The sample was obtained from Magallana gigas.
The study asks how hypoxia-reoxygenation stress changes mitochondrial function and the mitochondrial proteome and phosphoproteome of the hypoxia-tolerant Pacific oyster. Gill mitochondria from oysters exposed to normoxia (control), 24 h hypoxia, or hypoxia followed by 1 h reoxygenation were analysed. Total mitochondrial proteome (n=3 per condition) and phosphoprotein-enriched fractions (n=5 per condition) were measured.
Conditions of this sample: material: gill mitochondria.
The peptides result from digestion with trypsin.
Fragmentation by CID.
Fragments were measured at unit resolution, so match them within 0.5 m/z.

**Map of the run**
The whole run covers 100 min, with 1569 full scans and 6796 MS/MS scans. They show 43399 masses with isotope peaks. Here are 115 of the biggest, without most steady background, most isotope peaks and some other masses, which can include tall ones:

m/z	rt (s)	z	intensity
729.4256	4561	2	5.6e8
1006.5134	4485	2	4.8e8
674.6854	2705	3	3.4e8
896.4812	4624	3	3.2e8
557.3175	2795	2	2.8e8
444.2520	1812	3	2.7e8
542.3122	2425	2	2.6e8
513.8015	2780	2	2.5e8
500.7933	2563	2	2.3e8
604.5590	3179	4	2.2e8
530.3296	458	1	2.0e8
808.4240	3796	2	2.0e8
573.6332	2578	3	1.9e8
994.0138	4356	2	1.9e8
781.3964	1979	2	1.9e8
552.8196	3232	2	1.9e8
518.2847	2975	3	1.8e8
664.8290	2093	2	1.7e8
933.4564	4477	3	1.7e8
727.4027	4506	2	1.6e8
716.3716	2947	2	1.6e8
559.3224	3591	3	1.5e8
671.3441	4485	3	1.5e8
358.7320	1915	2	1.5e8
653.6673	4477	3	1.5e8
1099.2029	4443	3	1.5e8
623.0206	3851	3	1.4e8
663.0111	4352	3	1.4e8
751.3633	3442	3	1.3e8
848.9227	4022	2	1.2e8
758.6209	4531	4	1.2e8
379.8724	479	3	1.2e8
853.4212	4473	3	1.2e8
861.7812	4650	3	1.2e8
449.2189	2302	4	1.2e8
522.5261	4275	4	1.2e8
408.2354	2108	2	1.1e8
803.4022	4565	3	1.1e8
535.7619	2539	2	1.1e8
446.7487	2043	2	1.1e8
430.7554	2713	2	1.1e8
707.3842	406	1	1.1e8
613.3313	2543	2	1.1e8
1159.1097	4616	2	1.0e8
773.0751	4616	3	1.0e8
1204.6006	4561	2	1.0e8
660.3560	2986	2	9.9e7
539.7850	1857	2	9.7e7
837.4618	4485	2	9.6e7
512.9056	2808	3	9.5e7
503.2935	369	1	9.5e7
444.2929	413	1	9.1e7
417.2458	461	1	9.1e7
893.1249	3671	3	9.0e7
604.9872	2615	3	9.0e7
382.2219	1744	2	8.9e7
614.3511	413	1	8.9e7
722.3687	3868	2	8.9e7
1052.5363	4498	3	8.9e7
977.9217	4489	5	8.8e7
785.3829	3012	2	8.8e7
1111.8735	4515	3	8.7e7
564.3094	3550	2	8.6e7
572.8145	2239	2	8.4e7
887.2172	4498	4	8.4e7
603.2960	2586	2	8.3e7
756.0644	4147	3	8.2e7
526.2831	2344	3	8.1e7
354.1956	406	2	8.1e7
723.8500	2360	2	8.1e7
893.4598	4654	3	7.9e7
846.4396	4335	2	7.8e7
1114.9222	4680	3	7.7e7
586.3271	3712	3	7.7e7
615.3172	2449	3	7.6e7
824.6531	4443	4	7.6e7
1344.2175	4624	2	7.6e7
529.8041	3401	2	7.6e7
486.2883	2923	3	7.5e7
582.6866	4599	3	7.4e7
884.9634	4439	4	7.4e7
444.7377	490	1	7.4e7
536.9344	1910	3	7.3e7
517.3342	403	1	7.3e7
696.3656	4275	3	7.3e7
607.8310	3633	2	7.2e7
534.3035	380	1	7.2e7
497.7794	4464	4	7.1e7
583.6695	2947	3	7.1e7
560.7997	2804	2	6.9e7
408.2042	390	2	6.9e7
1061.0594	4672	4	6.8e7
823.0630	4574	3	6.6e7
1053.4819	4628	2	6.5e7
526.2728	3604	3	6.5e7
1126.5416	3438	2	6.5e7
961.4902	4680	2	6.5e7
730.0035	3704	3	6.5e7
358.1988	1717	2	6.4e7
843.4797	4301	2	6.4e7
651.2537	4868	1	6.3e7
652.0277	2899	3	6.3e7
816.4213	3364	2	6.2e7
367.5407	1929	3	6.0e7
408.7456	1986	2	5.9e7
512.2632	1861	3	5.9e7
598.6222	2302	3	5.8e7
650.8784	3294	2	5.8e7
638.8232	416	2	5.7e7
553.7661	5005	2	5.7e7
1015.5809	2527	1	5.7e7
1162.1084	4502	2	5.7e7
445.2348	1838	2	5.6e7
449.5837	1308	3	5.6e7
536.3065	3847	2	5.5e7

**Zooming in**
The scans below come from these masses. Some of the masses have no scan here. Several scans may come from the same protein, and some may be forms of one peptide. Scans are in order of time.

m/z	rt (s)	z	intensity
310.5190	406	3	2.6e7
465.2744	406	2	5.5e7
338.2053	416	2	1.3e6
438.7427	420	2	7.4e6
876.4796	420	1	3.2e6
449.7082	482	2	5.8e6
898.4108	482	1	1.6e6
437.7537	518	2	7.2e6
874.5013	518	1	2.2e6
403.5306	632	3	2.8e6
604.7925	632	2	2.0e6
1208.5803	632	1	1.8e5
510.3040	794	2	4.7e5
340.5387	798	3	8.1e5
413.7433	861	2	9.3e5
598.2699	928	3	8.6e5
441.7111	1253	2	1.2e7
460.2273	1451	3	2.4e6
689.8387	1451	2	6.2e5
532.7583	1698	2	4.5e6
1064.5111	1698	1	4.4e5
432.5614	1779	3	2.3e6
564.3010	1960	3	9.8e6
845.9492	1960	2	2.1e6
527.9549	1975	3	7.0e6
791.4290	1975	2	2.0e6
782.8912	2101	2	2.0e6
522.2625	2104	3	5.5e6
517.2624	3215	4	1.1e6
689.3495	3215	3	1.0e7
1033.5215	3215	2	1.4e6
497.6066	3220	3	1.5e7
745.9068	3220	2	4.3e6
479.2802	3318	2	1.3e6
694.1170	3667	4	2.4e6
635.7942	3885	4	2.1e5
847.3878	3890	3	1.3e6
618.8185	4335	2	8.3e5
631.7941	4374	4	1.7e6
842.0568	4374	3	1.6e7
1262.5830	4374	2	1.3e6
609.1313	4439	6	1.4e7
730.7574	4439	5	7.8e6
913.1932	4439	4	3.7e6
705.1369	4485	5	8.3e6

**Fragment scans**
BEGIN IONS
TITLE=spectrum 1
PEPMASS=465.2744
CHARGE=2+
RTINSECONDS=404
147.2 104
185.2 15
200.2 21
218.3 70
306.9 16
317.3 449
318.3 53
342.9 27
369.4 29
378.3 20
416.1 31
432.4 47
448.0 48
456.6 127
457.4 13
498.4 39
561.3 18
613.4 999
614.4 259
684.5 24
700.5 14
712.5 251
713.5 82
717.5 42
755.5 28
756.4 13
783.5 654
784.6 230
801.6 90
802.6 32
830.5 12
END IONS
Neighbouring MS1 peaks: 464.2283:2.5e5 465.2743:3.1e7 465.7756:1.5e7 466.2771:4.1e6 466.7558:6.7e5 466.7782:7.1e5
Proposed sequence: VIREDVAK
Reliability: 99%
Source protein: alanine transaminase (CGI_10016485, K1QAF3, Magallana gigas)
Labelled peaks: 147.2 y1; 218.3 y2; 317.3 y3; 432.4 y4; 717.5 y6; 416.1 y7^2; 369.4 b3; 498.4 b4; 613.4 b5; 712.5 b6; 783.5 b7; 200.2 y2-H2O; 185.2 a2; 684.5 a6; 755.5 a7; 456.6 parent-H2O^2; 614.4 b5 M+1; 713.5 b6 M+1; 784.6 b7 M+1

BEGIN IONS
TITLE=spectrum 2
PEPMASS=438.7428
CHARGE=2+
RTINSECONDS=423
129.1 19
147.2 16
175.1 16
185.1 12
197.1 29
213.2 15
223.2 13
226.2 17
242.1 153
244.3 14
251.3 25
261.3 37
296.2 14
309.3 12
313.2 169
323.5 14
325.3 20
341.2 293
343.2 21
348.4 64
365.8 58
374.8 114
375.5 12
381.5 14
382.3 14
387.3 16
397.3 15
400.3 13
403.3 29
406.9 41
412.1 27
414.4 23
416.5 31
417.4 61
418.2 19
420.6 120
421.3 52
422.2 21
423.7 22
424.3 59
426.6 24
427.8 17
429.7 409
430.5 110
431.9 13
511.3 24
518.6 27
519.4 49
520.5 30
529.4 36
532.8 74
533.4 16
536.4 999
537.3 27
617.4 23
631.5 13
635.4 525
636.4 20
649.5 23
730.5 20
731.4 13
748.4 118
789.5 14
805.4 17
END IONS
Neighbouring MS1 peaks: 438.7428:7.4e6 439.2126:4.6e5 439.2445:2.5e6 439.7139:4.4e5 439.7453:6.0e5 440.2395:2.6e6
Proposed sequence: AGLVTSSNK
Reliability: 99%
Source protein: Fascin (CGI_10025410, K1QEZ3, Magallana gigas)
Labelled peaks: 261.3 y2; 348.4 y3; 536.4 y5; 635.4 y6; 748.4 y7; 374.8 y7^2; 403.3 y8^2; 242.1 b3; 341.2 b4; 529.4 b6; 417.4 y4-H2O; 519.4 y5-NH3; 617.4 y6-H2O; 424.3 b5-H2O; 511.3 b6-H2O; 313.2 a4; 414.4 a5; 429.7 parent-H2O^2; 537.3 y5 M+1; 636.4 y6 M+1

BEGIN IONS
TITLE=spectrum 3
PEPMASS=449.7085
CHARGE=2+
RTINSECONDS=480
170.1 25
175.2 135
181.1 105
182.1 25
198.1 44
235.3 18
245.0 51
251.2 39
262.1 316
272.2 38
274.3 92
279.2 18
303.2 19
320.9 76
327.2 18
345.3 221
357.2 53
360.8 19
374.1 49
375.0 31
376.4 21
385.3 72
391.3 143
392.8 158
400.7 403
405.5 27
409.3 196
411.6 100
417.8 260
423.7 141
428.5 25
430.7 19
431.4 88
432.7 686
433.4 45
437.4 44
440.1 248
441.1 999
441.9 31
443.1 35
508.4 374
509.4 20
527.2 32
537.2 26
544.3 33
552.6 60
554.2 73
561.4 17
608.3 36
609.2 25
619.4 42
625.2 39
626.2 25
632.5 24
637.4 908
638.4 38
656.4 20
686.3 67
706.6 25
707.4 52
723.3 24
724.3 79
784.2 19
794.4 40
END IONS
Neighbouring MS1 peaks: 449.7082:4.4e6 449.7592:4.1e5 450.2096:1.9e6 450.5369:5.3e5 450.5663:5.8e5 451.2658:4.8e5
Proposed sequence: NM(ox)EYAVR
Reliability: 99%
Source protein: alanine transaminase (CGI_10016485, K1QAF3, Magallana gigas)
Labelled peaks: 175.2 y1; 274.3 y2; 345.3 y3; 508.4 y4; 637.4 y5; 392.8 y6^2; 262.1 b2; 391.3 b3; 554.2 b4; 724.3 b6; 619.4 y5-H2O; 245.0 b2-NH3; 374.1 b3-NH3; 537.2 b4-NH3; 608.3 b5-NH3; 707.4 b6-NH3; 441.1 parent-H2O^2; 509.4 y4 M+1; 638.4 y5 M+1

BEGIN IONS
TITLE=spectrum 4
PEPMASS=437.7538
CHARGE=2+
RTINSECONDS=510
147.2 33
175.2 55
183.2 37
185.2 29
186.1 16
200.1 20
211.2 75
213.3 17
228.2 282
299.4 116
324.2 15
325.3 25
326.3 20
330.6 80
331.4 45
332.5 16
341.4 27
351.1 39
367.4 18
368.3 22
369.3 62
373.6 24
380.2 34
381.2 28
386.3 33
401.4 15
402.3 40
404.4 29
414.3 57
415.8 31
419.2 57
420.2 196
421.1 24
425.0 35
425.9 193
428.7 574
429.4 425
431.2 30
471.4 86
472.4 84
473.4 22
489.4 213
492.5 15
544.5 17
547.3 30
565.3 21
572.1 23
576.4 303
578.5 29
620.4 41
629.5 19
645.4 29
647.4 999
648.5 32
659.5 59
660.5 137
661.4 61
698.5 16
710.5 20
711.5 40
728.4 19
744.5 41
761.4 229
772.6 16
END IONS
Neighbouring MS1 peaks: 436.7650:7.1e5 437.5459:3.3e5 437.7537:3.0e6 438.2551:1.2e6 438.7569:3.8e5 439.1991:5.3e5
Proposed sequence: INASGTALK
Reliability: 99%
Source protein: Fascin (CGI_10025410, K1QEZ3, Magallana gigas)
Labelled peaks: 147.2 y1; 489.4 y5; 576.4 y6; 647.4 y7; 761.4 y8; 228.2 b2; 299.4 b3; 386.3 b4; 414.3 y4-H2O; 471.4 y5-H2O; 744.5 y8-NH3; 211.2 b2-NH3; 368.3 b4-H2O; 369.3 b4-NH3; 710.5 b8-H2O; 711.5 b8-NH3; 428.7 parent-H2O^2; 648.5 y7 M+1

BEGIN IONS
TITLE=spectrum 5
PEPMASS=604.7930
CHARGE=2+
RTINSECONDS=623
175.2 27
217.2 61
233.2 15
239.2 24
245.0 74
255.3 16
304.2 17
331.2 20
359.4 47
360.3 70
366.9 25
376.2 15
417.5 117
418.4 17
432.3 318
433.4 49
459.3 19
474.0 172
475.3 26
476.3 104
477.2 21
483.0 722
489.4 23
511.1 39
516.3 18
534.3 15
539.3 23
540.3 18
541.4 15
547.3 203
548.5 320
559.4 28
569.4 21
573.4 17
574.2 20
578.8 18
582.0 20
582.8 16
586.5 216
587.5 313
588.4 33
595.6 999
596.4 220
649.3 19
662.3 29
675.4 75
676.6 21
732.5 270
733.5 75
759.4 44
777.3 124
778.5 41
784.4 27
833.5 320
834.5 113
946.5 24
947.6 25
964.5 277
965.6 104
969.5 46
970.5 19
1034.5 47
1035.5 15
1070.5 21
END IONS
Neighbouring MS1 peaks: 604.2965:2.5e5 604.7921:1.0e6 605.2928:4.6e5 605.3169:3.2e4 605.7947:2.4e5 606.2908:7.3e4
Proposed sequence: LMMTGKDGAER
Reliability: 99%
Source protein: alanine transaminase (CGI_10016485, K1QAF3, Magallana gigas)
Labelled peaks: 175.2 y1; 304.2 y2; 432.3 y4; 547.3 y5; 675.4 y6; 732.5 y7; 366.9 y7^2; 833.5 y8; 417.5 y8^2; 964.5 y9; 483.0 y9^2; 548.5 y10^2; 534.3 b5; 662.3 b6; 777.3 b7; 1034.5 b10; 946.5 y9-H2O; 947.6 y9-NH3; 474.0 y9-H2O^2; 459.3 b4-H2O; 516.3 b5-H2O; 759.4 b7-H2O; 217.2 a2; 595.6 parent-H2O^2; 433.4 y4 M+1; 676.6 y6 M+1; 733.5 y7 M+1; 778.5 b7 M+1; 965.6 y9 M+1; 1035.5 b10 M+1

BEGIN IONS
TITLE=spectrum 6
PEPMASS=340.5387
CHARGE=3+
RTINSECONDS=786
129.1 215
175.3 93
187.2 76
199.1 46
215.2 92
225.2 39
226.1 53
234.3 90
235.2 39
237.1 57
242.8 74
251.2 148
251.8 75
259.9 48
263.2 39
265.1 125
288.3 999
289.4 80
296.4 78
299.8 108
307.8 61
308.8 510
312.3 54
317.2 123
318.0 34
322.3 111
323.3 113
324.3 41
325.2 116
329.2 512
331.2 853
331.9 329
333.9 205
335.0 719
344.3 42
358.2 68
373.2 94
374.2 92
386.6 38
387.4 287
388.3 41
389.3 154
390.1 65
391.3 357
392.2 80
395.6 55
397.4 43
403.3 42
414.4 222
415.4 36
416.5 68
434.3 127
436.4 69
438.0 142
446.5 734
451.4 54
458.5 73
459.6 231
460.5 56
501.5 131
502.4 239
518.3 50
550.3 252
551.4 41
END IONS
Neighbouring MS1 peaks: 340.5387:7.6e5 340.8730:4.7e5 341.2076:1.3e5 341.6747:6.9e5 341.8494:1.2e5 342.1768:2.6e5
Proposed sequence: KNFKDVIR
Reliability: 99%
Source protein: alanine transaminase (CGI_10016485, K1QAF3, Magallana gigas)
Labelled peaks: 175.3 y1; 288.3 y2; 387.4 y3; 502.4 y4; 389.3 y6^2; 446.5 y7^2; 518.3 b4; 317.2 b5^2; 373.2 b3-NH3; 414.4 b7-H2O^2; 215.2 a2; 335.0 parent-H2O^3; 388.3 y3 M+1

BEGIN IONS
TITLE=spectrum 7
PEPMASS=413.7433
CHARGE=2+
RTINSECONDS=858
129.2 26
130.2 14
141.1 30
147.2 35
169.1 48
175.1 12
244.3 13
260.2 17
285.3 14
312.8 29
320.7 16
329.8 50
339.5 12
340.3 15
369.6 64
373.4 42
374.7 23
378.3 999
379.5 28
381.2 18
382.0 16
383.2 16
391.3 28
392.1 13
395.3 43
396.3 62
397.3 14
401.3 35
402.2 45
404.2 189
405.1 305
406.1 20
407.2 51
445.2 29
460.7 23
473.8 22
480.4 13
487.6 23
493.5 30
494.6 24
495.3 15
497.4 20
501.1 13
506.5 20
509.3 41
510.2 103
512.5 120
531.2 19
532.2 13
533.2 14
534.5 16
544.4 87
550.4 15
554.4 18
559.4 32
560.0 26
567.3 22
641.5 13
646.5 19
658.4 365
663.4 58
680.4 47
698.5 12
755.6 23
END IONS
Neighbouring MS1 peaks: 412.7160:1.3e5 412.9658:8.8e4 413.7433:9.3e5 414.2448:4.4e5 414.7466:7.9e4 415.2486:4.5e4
Proposed sequence: APNGNLLK
Reliability: 99%
Source protein: Fascin (CGI_10025410, K1QEZ3, Magallana gigas)
Labelled peaks: 147.2 y1; 373.4 y3; 544.4 y5; 658.4 y6; 329.8 y6^2; 755.6 y7; 378.3 y7^2; 169.1 b2; 567.3 b6; 680.4 b7; 129.2 y1-H2O; 663.4 b7-NH3; 141.1 a2; 405.1 parent-H2O^2

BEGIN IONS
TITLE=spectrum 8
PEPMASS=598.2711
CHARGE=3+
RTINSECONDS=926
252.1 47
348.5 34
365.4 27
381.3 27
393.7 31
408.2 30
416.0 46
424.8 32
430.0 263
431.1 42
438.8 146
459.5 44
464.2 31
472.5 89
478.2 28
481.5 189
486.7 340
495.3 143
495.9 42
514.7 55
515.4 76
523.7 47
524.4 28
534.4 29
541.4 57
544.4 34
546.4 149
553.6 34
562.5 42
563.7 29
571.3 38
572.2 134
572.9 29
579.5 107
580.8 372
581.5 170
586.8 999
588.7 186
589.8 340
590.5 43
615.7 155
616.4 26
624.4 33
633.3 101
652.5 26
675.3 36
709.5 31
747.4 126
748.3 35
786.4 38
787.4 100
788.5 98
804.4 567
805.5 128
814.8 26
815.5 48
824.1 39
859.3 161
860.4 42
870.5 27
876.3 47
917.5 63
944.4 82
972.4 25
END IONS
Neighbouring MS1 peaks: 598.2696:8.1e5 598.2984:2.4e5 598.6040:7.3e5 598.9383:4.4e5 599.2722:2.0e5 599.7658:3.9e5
Proposed sequence: QM(ox)EHGNYLGNSGENVK
Reliability: 90%
Source protein: Fascin (CGI_10025410, K1QEZ3, Magallana gigas)
Labelled peaks: 546.4 y5; 633.3 y6; 747.4 y7; 804.4 y8; 917.5 y9; 459.5 y9^2; 876.3 b7; 438.8 b7^2; 495.3 b8^2; 523.7 b9^2; 580.8 b10^2; 624.4 b11^2; 616.4 y6-NH3; 786.4 y8-H2O; 787.4 y8-NH3; 859.3 b7-NH3; 486.7 b8-H2O^2 or b8-NH3^2; 748.3 y7 M+1; 805.5 y8 M+1; 860.4 b7-NH3 M+1

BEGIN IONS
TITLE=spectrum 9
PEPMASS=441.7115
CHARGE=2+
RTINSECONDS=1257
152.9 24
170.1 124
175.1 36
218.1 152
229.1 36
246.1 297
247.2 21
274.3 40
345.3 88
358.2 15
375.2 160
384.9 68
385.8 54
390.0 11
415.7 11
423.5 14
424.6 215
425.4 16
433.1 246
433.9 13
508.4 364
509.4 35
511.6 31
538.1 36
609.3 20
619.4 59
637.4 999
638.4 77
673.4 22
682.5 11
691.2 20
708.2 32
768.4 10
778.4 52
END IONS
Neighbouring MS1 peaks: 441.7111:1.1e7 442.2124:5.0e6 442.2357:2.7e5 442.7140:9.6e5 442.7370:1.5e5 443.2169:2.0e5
Relative to scan 3, the neutral mass is about 15.99 Da lighter. The peaks in common include that scan's y1, y2, y3, y4 and y5. Moved by the same mass, divided by the ion's charge: scan 3's b2 to 246.1, b3 to 375.2, b4 to 538.1, b6 to 708.2, y6^2 to 384.9.
Proposed sequence: NMEYAVR
Reliability: 99%
Source protein: alanine transaminase (CGI_10016485, K1QAF3, Magallana gigas)
Labelled peaks: 175.1 y1; 274.3 y2; 345.3 y3; 508.4 y4; 637.4 y5; 384.9 y6^2; 246.1 b2; 375.2 b3; 538.1 b4; 609.3 b5; 708.2 b6; 619.4 y5-H2O; 229.1 b2-NH3; 358.2 b3-NH3; 218.1 a2; 509.4 y4 M+1; 638.4 y5 M+1

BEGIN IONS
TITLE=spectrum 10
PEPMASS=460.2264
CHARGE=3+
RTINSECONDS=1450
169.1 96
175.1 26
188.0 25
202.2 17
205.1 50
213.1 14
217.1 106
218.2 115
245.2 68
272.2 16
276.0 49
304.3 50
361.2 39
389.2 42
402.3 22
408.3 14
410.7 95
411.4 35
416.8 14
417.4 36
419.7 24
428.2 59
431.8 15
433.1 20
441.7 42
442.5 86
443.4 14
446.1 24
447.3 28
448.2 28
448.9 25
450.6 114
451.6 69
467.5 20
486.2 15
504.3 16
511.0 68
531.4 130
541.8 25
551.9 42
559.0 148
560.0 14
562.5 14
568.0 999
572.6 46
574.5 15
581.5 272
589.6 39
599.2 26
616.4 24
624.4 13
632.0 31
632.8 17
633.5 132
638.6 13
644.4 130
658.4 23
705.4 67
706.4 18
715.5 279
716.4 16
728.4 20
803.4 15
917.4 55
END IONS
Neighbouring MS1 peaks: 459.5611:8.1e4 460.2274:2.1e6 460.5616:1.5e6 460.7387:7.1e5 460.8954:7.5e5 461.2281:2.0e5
Proposed sequence: LMNSPDYPKDAK
Reliability: 99%
Source protein: alanine transaminase (CGI_10016485, K1QAF3, Magallana gigas)
Labelled peaks: 218.2 y2; 361.2 y6^2; 511.0 y9^2; 568.0 y10^2; 633.5 y11^2; 245.2 b2; 446.1 b4; 658.4 b6; 411.4 b7^2; 581.5 b10^2; 559.0 y10-H2O^2; 428.2 b4-H2O; 450.6 b8-H2O^2; 217.1 a2

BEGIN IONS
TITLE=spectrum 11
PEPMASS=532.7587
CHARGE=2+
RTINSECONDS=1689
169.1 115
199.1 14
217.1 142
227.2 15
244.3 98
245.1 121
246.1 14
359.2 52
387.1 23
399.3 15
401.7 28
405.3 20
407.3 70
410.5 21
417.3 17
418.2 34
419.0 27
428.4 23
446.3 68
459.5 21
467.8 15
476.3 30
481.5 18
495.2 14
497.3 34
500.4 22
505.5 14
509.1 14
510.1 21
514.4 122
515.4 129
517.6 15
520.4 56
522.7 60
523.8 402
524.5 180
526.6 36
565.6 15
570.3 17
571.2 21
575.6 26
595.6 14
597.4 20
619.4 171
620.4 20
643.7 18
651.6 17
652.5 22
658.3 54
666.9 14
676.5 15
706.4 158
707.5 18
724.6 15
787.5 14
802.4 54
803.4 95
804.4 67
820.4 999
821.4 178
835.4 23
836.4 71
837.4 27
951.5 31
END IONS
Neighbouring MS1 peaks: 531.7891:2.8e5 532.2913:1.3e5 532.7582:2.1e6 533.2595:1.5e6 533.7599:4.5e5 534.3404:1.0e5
Against scan 10, this peptide measures about 314.15 Da lighter. The peaks in common include that scan's b2, b4 and b6. Moved by the same mass, divided by the ion's charge: scan 10's y11^2 to 476.3 (y8^2 here).
Proposed sequence: LMNSPDYPK
Reliability: 99%
Source protein: alanine transaminase (CGI_10016485, K1QAF3, Magallana gigas)
Labelled peaks: 244.3 y2; 407.3 y3; 619.4 y5; 706.4 y6; 820.4 y7; 951.5 y8; 476.3 y8^2; 245.1 b2; 359.2 b3; 446.3 b4; 658.3 b6; 802.4 y7-H2O; 428.4 b4-H2O; 217.1 a2; 515.4 a5; 803.4 b7-H2O or y7-NH3; 523.8 parent-H2O^2; 620.4 y5 M+1; 707.5 y6 M+1

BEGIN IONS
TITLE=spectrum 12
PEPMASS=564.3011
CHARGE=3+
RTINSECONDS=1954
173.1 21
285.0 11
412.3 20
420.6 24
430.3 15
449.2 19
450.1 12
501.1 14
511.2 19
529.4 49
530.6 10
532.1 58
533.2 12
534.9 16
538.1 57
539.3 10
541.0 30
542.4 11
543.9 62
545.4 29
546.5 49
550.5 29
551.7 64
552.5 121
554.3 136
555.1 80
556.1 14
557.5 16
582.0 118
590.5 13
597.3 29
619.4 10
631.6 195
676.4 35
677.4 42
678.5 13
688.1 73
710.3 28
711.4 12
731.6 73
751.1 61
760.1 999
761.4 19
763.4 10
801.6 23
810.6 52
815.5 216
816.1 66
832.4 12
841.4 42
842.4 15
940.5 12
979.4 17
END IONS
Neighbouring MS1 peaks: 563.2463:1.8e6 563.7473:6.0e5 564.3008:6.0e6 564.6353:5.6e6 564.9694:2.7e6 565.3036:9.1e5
Proposed sequence: ATGSLVATTEAVGEKEK
Reliability: 99%
Source protein: Fascin (CGI_10025410, K1QEZ3, Magallana gigas)
Labelled peaks: 546.5 y10^2; 582.0 y11^2; 631.6 y12^2; 688.1 y13^2; 731.6 y14^2; 760.1 y15^2; 810.6 y16^2; 173.1 b2; 529.4 b6; 412.3 b5-H2O

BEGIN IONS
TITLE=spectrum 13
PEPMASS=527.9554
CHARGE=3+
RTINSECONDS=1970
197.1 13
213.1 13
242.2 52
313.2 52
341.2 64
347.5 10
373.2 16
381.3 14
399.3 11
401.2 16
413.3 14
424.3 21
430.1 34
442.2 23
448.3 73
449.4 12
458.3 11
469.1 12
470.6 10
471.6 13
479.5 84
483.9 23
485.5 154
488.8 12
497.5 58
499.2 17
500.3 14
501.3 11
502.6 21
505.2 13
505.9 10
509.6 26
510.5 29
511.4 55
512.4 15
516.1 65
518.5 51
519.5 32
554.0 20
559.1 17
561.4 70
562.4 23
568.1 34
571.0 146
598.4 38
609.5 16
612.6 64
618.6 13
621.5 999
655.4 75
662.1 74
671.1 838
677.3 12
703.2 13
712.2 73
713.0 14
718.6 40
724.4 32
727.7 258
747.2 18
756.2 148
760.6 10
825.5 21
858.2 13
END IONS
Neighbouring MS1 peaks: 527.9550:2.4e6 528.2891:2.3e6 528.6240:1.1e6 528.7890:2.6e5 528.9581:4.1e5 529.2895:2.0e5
Against scan 2, this peptide measures about 705.37 Da heavier. The peaks in common include scan 2's b3 and b4. Moved by the same mass, divided by the ion's charge: that scan's y7^2 to 727.7 (y13^2 here), y8^2 to 756.2 (y14^2 here).
Proposed sequence: AGLVTSSNKYLTAEK
Reliability: 99%
Source protein: Fascin (CGI_10025410, K1QEZ3, Magallana gigas)
Labelled peaks: 448.3 y4; 561.4 y5; 724.4 y6; 483.9 y8^2; 571.0 y10^2; 621.5 y11^2; 671.1 y12^2; 727.7 y13^2; 485.5 y13^3; 756.2 y14^2; 242.2 b3; 341.2 b4; 442.2 b5; 568.1 b11^2; 424.3 b5-H2O; 449.4 y4 M+1; 562.4 y5 M+1

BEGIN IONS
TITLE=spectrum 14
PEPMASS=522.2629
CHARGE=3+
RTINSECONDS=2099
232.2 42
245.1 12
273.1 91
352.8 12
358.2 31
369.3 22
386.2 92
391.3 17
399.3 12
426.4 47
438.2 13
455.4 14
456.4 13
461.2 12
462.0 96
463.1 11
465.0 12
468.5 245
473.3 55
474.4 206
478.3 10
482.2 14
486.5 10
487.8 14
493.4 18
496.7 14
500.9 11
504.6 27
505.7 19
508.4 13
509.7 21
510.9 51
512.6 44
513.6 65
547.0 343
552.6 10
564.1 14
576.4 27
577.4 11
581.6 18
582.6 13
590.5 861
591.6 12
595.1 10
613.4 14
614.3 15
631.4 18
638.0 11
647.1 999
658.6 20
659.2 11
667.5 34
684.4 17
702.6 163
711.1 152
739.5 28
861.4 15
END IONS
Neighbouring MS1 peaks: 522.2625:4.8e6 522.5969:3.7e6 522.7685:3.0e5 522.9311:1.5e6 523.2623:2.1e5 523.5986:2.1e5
Proposed sequence: SGQISGLAFKDNDGR
Reliability: 99%
Source protein: Fascin (CGI_10025410, K1QEZ3, Magallana gigas)
Labelled peaks: 232.2 y2; 576.4 y5; 426.4 y7^2; 462.0 y8^2; 547.0 y10^2; 590.5 y11^2; 647.1 y12^2; 711.1 y13^2; 474.4 y13^3; 739.5 y14^2; 273.1 b3; 386.2 b4; 473.3 b5; 667.5 b13^2; 702.6 y13-NH3^2; 468.5 y13-H2O^3; 369.3 b4-NH3; 658.6 b13-H2O^2; 577.4 y5 M+1

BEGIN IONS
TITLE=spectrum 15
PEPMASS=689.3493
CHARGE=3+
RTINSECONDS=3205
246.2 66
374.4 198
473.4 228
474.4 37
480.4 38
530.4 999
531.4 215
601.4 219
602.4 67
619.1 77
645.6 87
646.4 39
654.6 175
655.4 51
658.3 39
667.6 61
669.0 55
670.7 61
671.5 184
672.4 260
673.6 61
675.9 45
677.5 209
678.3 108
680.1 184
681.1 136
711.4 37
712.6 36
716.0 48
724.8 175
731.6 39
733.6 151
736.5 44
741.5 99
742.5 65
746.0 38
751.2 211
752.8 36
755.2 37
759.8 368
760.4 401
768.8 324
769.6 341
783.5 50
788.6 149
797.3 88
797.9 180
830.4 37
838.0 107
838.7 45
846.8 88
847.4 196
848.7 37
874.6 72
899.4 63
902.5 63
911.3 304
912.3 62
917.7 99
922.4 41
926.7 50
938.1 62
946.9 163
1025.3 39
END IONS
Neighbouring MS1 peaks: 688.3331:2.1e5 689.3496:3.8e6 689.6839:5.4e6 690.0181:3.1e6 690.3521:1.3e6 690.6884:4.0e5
Proposed sequence: TIDNKYWSLDAASAGVQAR
Reliability: 98%
Source protein: Fascin (CGI_10025410, K1QEZ3, Magallana gigas)
Labelled peaks: 246.2 y2; 374.4 y3; 473.4 y4; 530.4 y5; 601.4 y6; 830.4 y9; 926.7 y17^2; 619.1 b10^2; 654.6 b11^2; 733.6 b13^2; 768.8 b14^2; 797.3 b15^2; 911.3 b17^2; 946.9 b18^2; 671.5 y7-NH3; 741.5 y8-H2O; 917.7 y17-H2O^2; 645.6 b11-H2O^2; 788.6 b15-H2O^2; 838.0 b16-H2O^2; 474.4 y4 M+1; 531.4 y5 M+1; 602.4 y6 M+1

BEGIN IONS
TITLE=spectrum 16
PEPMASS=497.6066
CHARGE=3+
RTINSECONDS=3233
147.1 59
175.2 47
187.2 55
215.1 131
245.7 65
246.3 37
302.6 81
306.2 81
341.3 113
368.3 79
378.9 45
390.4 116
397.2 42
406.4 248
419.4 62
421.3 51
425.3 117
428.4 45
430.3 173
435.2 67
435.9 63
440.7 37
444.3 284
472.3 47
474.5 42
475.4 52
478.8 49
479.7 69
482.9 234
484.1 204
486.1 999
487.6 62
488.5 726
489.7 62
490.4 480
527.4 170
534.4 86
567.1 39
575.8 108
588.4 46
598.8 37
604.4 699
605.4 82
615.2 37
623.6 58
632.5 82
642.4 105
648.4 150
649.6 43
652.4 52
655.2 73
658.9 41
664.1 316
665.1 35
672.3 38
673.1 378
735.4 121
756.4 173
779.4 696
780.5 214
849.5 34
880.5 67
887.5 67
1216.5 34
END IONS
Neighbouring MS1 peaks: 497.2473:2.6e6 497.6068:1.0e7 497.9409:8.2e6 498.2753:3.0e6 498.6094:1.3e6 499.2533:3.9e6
Proposed sequence: KVLSVDNMNPFVK
Reliability: 99%
Source protein: alanine transaminase (CGI_10016485, K1QAF3, Magallana gigas)
Labelled peaks: 147.1 y1; 246.3 y2; 490.4 y4; 245.7 y4^2; 604.4 y5; 302.6 y5^2; 735.4 y6; 368.3 y6^2; 849.5 y7; 425.3 y7^2; 482.9 y8^2; 575.8 y10^2; 632.5 y11^2; 341.3 b3; 428.4 b4; 527.4 b5; 642.4 b6; 756.4 b7; 378.9 b7^2; 887.5 b8; 444.3 b8^2; 673.1 b12^2; 472.3 y4-H2O; 435.2 b8-H2O^2; 664.1 b12-H2O^2; 605.4 y5 M+1

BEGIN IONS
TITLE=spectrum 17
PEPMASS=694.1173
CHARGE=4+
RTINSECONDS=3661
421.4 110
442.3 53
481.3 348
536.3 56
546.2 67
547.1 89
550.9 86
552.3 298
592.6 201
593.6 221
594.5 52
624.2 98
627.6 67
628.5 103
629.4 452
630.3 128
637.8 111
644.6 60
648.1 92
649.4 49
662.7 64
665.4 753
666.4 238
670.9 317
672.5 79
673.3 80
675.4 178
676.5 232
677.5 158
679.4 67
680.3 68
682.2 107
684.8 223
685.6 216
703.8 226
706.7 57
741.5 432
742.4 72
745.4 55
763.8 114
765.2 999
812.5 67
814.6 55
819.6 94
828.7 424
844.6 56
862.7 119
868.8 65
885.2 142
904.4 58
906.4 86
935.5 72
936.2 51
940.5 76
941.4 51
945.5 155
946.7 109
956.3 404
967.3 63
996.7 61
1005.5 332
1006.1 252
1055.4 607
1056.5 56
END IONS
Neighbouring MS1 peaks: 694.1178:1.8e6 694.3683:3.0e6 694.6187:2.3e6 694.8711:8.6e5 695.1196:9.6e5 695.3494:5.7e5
Proposed sequence: AVTKDELFTIEDSHPQVVVIAYNGK
Reliability: 99%
Source protein: Fascin (CGI_10025410, K1QEZ3, Magallana gigas)
Labelled peaks: 481.3 y4; 552.3 y5; 665.4 y6; 706.7 y13^2; 763.8 y14^2; 828.7 y15^2; 885.2 y16^2; 935.5 y17^2; 904.4 b8; 682.2 b12^2; 906.4 b16^2; 956.3 b17^2; 637.8 b17^3; 670.9 b18^3; 1055.4 b19^2; 703.8 b19^3; 741.5 b20^3; 765.2 b21^3; 945.5 y9-NH3; 624.2 y17^3 or b11^2; 819.6 b22^3 or y15-H2O^2; 1005.5 b9 or b18^2; 666.4 y6 M+1; 946.7 y9-NH3 M+1

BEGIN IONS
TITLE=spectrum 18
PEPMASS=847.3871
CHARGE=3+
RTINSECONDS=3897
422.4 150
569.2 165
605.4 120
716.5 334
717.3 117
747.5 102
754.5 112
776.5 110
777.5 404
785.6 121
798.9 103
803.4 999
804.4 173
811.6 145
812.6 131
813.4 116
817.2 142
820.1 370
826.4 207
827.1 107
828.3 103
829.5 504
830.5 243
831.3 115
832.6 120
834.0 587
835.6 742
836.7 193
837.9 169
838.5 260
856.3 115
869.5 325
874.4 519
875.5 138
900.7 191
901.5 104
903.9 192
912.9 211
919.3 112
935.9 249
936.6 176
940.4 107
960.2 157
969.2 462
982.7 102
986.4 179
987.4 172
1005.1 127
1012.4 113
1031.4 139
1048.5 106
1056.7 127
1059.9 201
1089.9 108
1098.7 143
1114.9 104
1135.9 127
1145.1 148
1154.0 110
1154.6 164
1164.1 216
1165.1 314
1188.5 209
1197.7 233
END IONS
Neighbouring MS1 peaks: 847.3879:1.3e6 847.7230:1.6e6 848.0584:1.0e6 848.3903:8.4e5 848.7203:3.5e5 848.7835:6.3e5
Proposed sequence: VLMEMGPEYKDMELASFM(ox)STSK
Reliability: 99%
Source protein: alanine transaminase (CGI_10016485, K1QAF3, Magallana gigas)
Labelled peaks: 422.4 y4; 569.2 y5; 716.5 y6; 803.4 y7; 874.4 y8; 969.2 y17^2; 777.5 b13^2; 834.0 b14^2; 869.5 b15^2; 1154.0 b20^2; 1197.7 b21^2; 717.3 y6 M+1; 804.4 y7 M+1; 875.5 y8 M+1

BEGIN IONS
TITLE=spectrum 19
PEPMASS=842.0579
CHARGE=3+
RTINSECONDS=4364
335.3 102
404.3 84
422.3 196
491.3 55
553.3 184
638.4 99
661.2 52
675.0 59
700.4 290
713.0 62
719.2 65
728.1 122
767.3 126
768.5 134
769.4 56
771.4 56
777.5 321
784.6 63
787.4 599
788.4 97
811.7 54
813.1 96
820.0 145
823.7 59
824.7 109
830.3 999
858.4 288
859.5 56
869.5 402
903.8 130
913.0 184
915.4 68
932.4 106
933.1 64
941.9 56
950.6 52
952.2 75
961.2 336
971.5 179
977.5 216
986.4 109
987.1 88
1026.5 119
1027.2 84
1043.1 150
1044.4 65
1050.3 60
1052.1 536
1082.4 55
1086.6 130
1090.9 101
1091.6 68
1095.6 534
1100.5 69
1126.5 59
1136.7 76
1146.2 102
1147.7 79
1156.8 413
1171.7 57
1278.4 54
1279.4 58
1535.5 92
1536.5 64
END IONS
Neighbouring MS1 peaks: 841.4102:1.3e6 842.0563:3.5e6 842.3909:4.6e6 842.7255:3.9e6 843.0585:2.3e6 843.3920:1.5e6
Against scan 18, this peptide measures about 15.99 Da lighter. The peaks in common include scan 18's b13^2, b15^2 and y4. Shifted by that mass, divided by the ion's charge: scan 18's b20^2 to 1146.2, y5 to 553.3, y6 to 700.4, y7 to 787.4, y8 to 858.4.
Proposed sequence: VLMEMGPEYKDMELASFMSTSK
Reliability: 99%
Source protein: alanine transaminase (CGI_10016485, K1QAF3, Magallana gigas)
Labelled peaks: 335.3 y3; 422.3 y4; 553.3 y5; 700.4 y6; 787.4 y7; 858.4 y8; 971.5 y9; 1100.5 y10; 932.4 y16^2; 961.2 y17^2; 1026.5 y18^2; 1090.9 y19^2; 1156.8 y20^2; 771.4 y20^3; 661.2 b6; 713.0 b12^2; 777.5 b13^2; 869.5 b15^2; 913.0 b16^2; 986.4 b17^2; 1052.1 b18^2; 1095.6 b19^2; 1146.2 b20^2; 404.3 y4-H2O; 638.4 b11-H2O^2; 768.5 b13-H2O^2; 977.5 b17-H2O^2; 1043.1 b18-H2O^2; 1086.6 b19-H2O^2; 788.4 y7 M+1

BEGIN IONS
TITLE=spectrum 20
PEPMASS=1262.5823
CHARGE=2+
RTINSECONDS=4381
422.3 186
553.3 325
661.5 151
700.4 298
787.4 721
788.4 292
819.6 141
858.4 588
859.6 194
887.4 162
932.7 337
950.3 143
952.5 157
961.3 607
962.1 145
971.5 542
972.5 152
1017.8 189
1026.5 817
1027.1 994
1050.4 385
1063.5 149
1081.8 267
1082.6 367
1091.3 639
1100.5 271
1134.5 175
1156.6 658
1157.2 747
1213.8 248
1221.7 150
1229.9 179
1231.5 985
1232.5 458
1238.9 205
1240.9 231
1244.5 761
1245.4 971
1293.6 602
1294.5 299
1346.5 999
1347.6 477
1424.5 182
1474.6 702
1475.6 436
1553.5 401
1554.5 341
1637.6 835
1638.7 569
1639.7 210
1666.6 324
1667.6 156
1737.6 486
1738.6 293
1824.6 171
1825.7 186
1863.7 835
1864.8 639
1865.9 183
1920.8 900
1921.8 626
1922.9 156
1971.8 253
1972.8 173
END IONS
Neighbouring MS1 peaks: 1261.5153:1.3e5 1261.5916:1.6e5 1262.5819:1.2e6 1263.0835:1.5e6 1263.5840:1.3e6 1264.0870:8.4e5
The same neutral mass as scan 19, at another charge and at about the same time. Shared peaks include scan 19's y8, y9, y10, y16^2, y17^2, y18^2, y19^2 and y20^2.
Proposed sequence: VLMEMGPEYKDMELASFMSTSK
Reliability: 99%
Source protein: alanine transaminase (CGI_10016485, K1QAF3, Magallana gigas)
Labelled peaks: 422.3 y4; 553.3 y5; 700.4 y6; 787.4 y7; 858.4 y8; 971.5 y9; 1100.5 y10; 1231.5 y11; 1346.5 y12; 1474.6 y13; 1637.6 y14; 819.6 y14^2; 1863.7 y16; 932.7 y16^2; 1920.8 y17; 961.3 y17^2; 1026.5 y18^2; 1091.3 y19^2; 1156.6 y20^2; 661.5 b6; 887.4 b8; 1050.4 b9; 1293.6 b11; 1424.5 b12; 1553.5 b13; 1666.6 b14; 1737.6 b15; 1824.6 b16; 1971.8 b17; 788.4 y7 M+1; 859.6 y8 M+1; 972.5 y9 M+1; 1232.5 y11 M+1; 1294.5 b11 M+1; 1347.6 y12 M+1; 1475.6 y13 M+1; 1554.5 b13 M+1; 1638.7 y14 M+1; 1667.6 b14 M+1; 1738.6 b15 M+1; 1825.7 b16 M+1; 1864.8 y16 M+1; 1921.8 y17 M+1; 1972.8 b17 M+1

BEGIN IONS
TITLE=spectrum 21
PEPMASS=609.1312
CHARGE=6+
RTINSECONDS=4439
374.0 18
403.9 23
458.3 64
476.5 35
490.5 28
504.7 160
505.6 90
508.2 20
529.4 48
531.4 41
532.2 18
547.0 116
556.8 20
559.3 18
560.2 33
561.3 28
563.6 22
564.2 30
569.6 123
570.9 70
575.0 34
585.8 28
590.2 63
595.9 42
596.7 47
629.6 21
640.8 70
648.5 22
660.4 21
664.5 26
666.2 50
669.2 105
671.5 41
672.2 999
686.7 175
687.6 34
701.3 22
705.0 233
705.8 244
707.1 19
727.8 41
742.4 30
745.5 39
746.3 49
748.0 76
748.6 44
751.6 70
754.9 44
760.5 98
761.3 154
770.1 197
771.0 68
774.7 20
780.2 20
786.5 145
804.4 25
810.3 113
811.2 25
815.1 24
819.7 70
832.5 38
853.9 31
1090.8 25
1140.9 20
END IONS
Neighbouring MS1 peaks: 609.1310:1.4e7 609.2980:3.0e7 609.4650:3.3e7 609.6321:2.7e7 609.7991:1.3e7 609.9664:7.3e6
Proposed sequence: FAKEENLFLMADEVYQHNVYAEGSAFHSFKK
Reliability: 90%
Source protein: alanine transaminase (CGI_10016485, K1QAF3, Magallana gigas)
Labelled peaks: 504.7 y9^2; 569.6 y10^2; 686.7 y12^2; 705.0 y18^3; 832.5 b7; 547.0 b9^2; 705.8 b12^2; 770.1 b13^2; 760.5 b19^3; 458.3 b4-H2O; 701.3 b6-H2O

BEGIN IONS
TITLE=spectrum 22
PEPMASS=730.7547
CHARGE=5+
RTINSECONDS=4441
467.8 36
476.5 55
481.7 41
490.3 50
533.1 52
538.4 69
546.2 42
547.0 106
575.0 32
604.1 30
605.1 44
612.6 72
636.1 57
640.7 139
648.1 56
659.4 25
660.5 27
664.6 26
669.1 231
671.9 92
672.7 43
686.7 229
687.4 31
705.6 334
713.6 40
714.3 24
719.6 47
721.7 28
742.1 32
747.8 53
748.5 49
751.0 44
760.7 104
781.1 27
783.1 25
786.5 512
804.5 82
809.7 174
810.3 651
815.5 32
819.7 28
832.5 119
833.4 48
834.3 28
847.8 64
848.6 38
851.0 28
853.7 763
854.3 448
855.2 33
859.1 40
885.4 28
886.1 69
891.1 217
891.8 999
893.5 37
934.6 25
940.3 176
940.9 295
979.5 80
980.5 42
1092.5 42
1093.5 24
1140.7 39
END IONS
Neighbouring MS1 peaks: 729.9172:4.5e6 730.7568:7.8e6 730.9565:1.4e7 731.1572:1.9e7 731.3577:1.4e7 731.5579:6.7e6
Same neutral mass as scan 21, in a different charge state and at about the same time. Recurring here: scan 21's b7, b9^2, b12^2 and y12^2.
Proposed sequence: FAKEENLFLMADEVYQHNVYAEGSAFHSFKK
Reliability: 90%
Source protein: alanine transaminase (CGI_10016485, K1QAF3, Magallana gigas)
Labelled peaks: 686.7 y12^2; 671.9 y17^3; 786.5 y20^3; 853.7 y22^3; 891.1 y23^3; 940.3 y24^3; 832.5 b7; 979.5 b8; 1092.5 b9; 547.0 b9^2; 705.6 b12^2; 804.5 a7; 833.4 b7 M+1; 980.5 b8 M+1; 1093.5 b9 M+1

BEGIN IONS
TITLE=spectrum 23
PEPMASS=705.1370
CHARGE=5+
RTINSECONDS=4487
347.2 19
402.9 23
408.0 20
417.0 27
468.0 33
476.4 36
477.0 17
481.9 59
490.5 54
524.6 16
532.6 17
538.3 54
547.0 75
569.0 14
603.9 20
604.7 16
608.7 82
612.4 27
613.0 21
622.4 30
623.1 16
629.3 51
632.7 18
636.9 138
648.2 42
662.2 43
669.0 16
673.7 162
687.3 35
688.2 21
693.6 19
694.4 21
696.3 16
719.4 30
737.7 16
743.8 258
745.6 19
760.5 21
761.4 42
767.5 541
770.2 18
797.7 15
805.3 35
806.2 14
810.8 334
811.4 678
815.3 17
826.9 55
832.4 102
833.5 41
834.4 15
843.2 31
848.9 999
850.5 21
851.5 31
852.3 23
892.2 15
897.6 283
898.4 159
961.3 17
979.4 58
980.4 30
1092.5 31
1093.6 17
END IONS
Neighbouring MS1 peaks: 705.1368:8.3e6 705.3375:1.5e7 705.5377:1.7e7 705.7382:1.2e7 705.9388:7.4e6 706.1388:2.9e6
Compared with scan 22, this peptide measures about 128.09 Da lighter. Shared peaks include that scan's b7, b8, b9 and b9^2. Shifted by that mass, divided by the ion's charge: that scan's y12^2 to 622.4 (y11^2 here), y20^3 to 743.8 (y19^3 here), y22^3 to 810.8 (y21^3 here), y23^3 to 848.9 (y22^3 here), y24^3 to 897.6 (y23^3 here).
Proposed sequence: FAKEENLFLMADEVYQHNVYAEGSAFHSFK
Reliability: 90%
Source protein: alanine transaminase (CGI_10016485, K1QAF3, Magallana gigas)
Labelled peaks: 622.4 y11^2; 743.8 y19^3; 767.5 y20^3; 810.8 y21^3; 848.9 y22^3; 897.6 y23^3; 476.4 b4; 832.4 b7; 979.4 b8; 1092.5 b9; 547.0 b9^2; 612.4 b10^2; 833.5 b7 M+1; 980.4 b8 M+1; 1093.6 b9 M+1

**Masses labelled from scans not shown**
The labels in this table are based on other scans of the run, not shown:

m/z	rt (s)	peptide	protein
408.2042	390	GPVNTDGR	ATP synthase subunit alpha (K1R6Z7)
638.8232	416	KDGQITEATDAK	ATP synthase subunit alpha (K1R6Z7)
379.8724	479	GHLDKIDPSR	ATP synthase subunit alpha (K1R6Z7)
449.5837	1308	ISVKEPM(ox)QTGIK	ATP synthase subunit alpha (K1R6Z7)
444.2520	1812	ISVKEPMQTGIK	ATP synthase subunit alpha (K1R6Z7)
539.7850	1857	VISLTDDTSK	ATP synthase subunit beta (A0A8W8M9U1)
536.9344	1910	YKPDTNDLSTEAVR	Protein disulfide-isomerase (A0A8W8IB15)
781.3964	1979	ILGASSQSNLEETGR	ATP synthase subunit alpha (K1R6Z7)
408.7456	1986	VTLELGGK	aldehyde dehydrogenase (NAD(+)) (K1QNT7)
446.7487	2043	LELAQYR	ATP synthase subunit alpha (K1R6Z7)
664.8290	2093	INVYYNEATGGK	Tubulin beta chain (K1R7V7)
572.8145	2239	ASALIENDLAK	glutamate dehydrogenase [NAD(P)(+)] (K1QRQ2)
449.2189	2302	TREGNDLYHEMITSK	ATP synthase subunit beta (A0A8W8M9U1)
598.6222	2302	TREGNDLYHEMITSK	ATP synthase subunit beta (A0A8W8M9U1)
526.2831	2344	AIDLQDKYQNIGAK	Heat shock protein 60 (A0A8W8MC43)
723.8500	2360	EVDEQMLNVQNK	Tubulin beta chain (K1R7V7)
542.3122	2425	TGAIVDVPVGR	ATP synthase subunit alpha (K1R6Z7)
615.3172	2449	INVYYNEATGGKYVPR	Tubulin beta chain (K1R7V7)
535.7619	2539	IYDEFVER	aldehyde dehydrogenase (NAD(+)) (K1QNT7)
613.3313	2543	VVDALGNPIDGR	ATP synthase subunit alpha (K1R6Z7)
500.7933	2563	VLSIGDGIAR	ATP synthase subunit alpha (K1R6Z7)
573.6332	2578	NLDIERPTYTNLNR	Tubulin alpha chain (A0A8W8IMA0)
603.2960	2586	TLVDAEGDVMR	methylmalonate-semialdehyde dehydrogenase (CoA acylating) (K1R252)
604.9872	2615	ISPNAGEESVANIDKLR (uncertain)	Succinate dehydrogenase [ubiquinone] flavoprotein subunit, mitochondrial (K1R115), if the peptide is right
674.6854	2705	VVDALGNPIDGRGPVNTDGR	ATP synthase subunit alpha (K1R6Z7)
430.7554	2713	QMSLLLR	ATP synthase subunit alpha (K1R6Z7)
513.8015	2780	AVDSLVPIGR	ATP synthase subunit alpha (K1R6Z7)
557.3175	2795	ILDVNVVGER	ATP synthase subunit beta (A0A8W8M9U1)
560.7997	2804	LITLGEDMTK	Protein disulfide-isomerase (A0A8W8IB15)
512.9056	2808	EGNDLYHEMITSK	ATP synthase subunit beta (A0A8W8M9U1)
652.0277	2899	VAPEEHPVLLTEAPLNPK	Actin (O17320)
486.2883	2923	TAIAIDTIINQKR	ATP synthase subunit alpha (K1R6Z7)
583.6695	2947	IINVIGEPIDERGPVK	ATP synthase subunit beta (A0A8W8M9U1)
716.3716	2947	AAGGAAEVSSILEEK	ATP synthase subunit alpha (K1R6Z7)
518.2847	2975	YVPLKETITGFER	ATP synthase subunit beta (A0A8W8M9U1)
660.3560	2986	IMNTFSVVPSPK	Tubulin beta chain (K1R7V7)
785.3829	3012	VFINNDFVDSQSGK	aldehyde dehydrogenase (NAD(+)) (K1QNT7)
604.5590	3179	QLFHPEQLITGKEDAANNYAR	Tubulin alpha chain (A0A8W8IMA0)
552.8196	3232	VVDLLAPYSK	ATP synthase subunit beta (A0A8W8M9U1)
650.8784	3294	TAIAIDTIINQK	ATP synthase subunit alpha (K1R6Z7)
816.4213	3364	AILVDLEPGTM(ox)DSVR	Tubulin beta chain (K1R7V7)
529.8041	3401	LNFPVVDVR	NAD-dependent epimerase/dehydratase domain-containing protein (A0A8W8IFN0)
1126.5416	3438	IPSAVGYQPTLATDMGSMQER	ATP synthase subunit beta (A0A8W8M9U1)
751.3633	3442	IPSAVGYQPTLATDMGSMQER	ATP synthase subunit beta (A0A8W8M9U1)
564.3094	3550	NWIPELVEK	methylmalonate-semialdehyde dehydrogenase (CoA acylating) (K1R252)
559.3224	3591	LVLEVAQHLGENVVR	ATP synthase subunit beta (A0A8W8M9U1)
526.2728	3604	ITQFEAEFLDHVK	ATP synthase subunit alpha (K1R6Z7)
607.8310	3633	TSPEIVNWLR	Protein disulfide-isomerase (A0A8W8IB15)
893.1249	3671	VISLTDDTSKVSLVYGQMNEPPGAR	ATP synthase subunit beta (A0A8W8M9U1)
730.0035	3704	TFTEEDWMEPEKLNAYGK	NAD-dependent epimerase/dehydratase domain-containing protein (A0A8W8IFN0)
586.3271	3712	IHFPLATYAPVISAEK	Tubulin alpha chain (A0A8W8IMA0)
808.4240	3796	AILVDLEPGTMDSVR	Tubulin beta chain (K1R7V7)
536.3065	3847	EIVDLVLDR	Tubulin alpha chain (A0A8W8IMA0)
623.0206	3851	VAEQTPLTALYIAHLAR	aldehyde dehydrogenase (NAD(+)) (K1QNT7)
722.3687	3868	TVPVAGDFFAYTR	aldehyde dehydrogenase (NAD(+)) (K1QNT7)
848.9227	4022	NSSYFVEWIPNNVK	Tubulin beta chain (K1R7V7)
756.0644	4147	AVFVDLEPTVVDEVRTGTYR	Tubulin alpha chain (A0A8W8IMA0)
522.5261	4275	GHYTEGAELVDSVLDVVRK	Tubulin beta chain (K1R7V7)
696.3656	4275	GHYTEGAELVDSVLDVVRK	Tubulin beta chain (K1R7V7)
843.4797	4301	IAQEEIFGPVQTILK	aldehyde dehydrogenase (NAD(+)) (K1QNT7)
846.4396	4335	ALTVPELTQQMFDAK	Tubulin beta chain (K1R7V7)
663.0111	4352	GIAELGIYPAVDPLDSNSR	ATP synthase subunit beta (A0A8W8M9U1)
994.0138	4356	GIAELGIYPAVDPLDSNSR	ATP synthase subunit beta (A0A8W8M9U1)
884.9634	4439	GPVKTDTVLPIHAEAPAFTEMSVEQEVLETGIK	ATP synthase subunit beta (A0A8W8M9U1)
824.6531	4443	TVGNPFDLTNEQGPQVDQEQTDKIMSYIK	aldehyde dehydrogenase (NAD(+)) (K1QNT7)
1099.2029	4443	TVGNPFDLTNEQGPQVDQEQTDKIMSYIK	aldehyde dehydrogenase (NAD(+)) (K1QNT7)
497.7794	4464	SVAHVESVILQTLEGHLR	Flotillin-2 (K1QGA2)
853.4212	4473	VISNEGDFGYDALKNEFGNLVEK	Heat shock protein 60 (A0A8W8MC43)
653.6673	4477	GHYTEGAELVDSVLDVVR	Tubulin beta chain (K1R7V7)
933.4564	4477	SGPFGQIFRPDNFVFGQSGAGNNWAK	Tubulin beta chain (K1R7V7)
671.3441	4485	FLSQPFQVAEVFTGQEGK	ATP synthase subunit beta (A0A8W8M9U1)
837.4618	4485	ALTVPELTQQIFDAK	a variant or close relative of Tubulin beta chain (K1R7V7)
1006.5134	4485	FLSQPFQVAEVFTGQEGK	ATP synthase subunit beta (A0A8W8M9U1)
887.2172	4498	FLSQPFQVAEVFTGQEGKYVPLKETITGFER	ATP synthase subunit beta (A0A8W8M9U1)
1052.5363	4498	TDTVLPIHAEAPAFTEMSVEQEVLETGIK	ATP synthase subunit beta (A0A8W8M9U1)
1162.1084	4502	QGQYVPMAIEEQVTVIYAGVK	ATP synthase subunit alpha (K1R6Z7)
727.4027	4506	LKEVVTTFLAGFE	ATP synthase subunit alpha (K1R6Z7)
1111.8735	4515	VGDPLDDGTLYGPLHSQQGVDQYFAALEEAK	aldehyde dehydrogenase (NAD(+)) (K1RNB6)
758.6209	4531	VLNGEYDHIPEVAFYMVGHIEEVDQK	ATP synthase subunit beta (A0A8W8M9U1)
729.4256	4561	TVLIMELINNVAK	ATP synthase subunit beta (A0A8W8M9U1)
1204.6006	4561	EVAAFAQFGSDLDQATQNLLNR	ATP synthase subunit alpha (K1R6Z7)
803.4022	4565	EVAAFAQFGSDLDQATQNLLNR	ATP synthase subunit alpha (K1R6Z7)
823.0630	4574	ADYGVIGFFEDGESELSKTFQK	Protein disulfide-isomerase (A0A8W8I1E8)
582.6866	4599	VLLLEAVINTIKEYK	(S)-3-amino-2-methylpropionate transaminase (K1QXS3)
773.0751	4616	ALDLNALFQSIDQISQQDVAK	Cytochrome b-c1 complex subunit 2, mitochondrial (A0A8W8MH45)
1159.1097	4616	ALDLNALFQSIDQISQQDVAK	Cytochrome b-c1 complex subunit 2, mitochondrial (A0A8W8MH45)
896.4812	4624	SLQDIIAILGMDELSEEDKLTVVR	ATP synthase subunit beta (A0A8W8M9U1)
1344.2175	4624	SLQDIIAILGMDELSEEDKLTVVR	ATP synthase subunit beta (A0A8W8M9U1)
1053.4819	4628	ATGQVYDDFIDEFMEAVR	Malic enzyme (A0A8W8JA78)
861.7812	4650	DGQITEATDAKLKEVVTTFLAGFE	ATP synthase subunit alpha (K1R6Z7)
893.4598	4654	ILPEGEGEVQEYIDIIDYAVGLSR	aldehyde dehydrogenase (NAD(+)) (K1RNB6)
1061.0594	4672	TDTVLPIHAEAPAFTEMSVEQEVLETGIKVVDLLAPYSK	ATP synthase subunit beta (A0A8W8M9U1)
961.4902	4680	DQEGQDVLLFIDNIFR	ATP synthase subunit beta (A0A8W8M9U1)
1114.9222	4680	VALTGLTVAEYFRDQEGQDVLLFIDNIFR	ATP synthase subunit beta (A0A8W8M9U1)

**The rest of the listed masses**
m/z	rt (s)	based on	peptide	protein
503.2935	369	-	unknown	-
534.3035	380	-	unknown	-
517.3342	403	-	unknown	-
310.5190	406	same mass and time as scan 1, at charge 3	VIREDVAK	alanine transaminase (K1QAF3)
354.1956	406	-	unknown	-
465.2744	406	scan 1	VIREDVAK	alanine transaminase (K1QAF3)
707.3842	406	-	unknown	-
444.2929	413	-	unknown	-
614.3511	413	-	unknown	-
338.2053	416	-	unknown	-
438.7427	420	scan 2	AGLVTSSNK	Fascin (K1QEZ3)
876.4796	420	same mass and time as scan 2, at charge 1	AGLVTSSNK	Fascin (K1QEZ3)
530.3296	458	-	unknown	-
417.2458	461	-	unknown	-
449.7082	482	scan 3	NM(ox)EYAVR	alanine transaminase (K1QAF3)
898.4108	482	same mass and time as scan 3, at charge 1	NM(ox)EYAVR	alanine transaminase (K1QAF3)
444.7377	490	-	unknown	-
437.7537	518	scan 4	INASGTALK	Fascin (K1QEZ3)
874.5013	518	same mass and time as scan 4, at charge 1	INASGTALK	Fascin (K1QEZ3)
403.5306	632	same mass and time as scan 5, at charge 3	LMMTGKDGAER	alanine transaminase (K1QAF3)
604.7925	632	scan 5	LMMTGKDGAER	alanine transaminase (K1QAF3)
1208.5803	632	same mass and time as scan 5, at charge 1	LMMTGKDGAER	alanine transaminase (K1QAF3)
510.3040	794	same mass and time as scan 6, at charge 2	KNFKDVIR	alanine transaminase (K1QAF3)
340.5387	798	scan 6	KNFKDVIR	alanine transaminase (K1QAF3)
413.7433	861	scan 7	APNGNLLK	Fascin (K1QEZ3)
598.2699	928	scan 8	QM(ox)EHGNYLGNSGENVK	Fascin (K1QEZ3)
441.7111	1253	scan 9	NMEYAVR	alanine transaminase (K1QAF3)
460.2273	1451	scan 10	LMNSPDYPKDAK	alanine transaminase (K1QAF3)
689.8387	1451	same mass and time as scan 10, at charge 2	LMNSPDYPKDAK	alanine transaminase (K1QAF3)
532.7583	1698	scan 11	LMNSPDYPK	alanine transaminase (K1QAF3)
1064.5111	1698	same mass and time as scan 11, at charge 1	LMNSPDYPK	alanine transaminase (K1QAF3)
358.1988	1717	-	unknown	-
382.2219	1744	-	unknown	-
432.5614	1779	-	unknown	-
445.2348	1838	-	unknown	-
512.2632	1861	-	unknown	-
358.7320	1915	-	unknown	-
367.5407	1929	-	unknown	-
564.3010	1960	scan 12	ATGSLVATTEAVGEKEK	Fascin (K1QEZ3)
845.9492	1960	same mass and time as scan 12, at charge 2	ATGSLVATTEAVGEKEK	Fascin (K1QEZ3)
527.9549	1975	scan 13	AGLVTSSNKYLTAEK	Fascin (K1QEZ3)
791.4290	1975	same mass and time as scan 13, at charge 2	AGLVTSSNKYLTAEK	Fascin (K1QEZ3)
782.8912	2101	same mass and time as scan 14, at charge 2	SGQISGLAFKDNDGR	Fascin (K1QEZ3)
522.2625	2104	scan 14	SGQISGLAFKDNDGR	Fascin (K1QEZ3)
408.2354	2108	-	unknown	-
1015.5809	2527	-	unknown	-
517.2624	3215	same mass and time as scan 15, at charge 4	TIDNKYWSLDAASAGVQAR	Fascin (K1QEZ3)
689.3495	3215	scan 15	TIDNKYWSLDAASAGVQAR	Fascin (K1QEZ3)
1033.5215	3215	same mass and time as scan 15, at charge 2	TIDNKYWSLDAASAGVQAR	Fascin (K1QEZ3)
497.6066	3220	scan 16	KVLSVDNMNPFVK	alanine transaminase (K1QAF3)
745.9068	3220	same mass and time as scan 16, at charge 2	KVLSVDNMNPFVK	alanine transaminase (K1QAF3)
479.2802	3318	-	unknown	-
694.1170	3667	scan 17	AVTKDELFTIEDSHPQVVVIAYNGK	Fascin (K1QEZ3)
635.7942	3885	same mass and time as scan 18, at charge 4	VLMEMGPEYKDMELASFM(ox)STSK	alanine transaminase (K1QAF3)
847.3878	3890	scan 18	VLMEMGPEYKDMELASFM(ox)STSK	alanine transaminase (K1QAF3)
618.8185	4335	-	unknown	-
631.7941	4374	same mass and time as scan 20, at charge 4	VLMEMGPEYKDMELASFMSTSK	alanine transaminase (K1QAF3)
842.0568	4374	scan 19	VLMEMGPEYKDMELASFMSTSK	alanine transaminase (K1QAF3)
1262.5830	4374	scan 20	VLMEMGPEYKDMELASFMSTSK	alanine transaminase (K1QAF3)
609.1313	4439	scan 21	FAKEENLFLMADEVYQHNVYAEGSAFHSFKK	alanine transaminase (K1QAF3)
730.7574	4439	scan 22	FAKEENLFLMADEVYQHNVYAEGSAFHSFKK	alanine transaminase (K1QAF3)
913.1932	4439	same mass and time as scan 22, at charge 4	FAKEENLFLMADEVYQHNVYAEGSAFHSFKK	alanine transaminase (K1QAF3)
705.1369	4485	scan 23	FAKEENLFLMADEVYQHNVYAEGSAFHSFK	alanine transaminase (K1QAF3)
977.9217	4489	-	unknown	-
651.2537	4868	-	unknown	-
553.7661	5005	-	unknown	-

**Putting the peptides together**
- Scans 1, 3, 5, 6, 9, 10, 11, 16, 18, 19, 20, 21, 22 and 23: 10 peptides of alanine transaminase (CGI_10016485, K1QAF3, Magallana gigas). These scans cover residues 15-34, 54-61, 91-102, 128-135, 166-176 and 258-310 of its 492 residues.
- Scans 2, 4, 7, 8, 12, 13, 14, 15 and 17: 9 peptides of Fascin (CGI_10025410, K1QEZ3, Magallana gigas). These scans cover residues 19-33, 38-46, 108-123, 218-232, 249-273, 311-329, 363-379 and 470-477 of its 499 residues.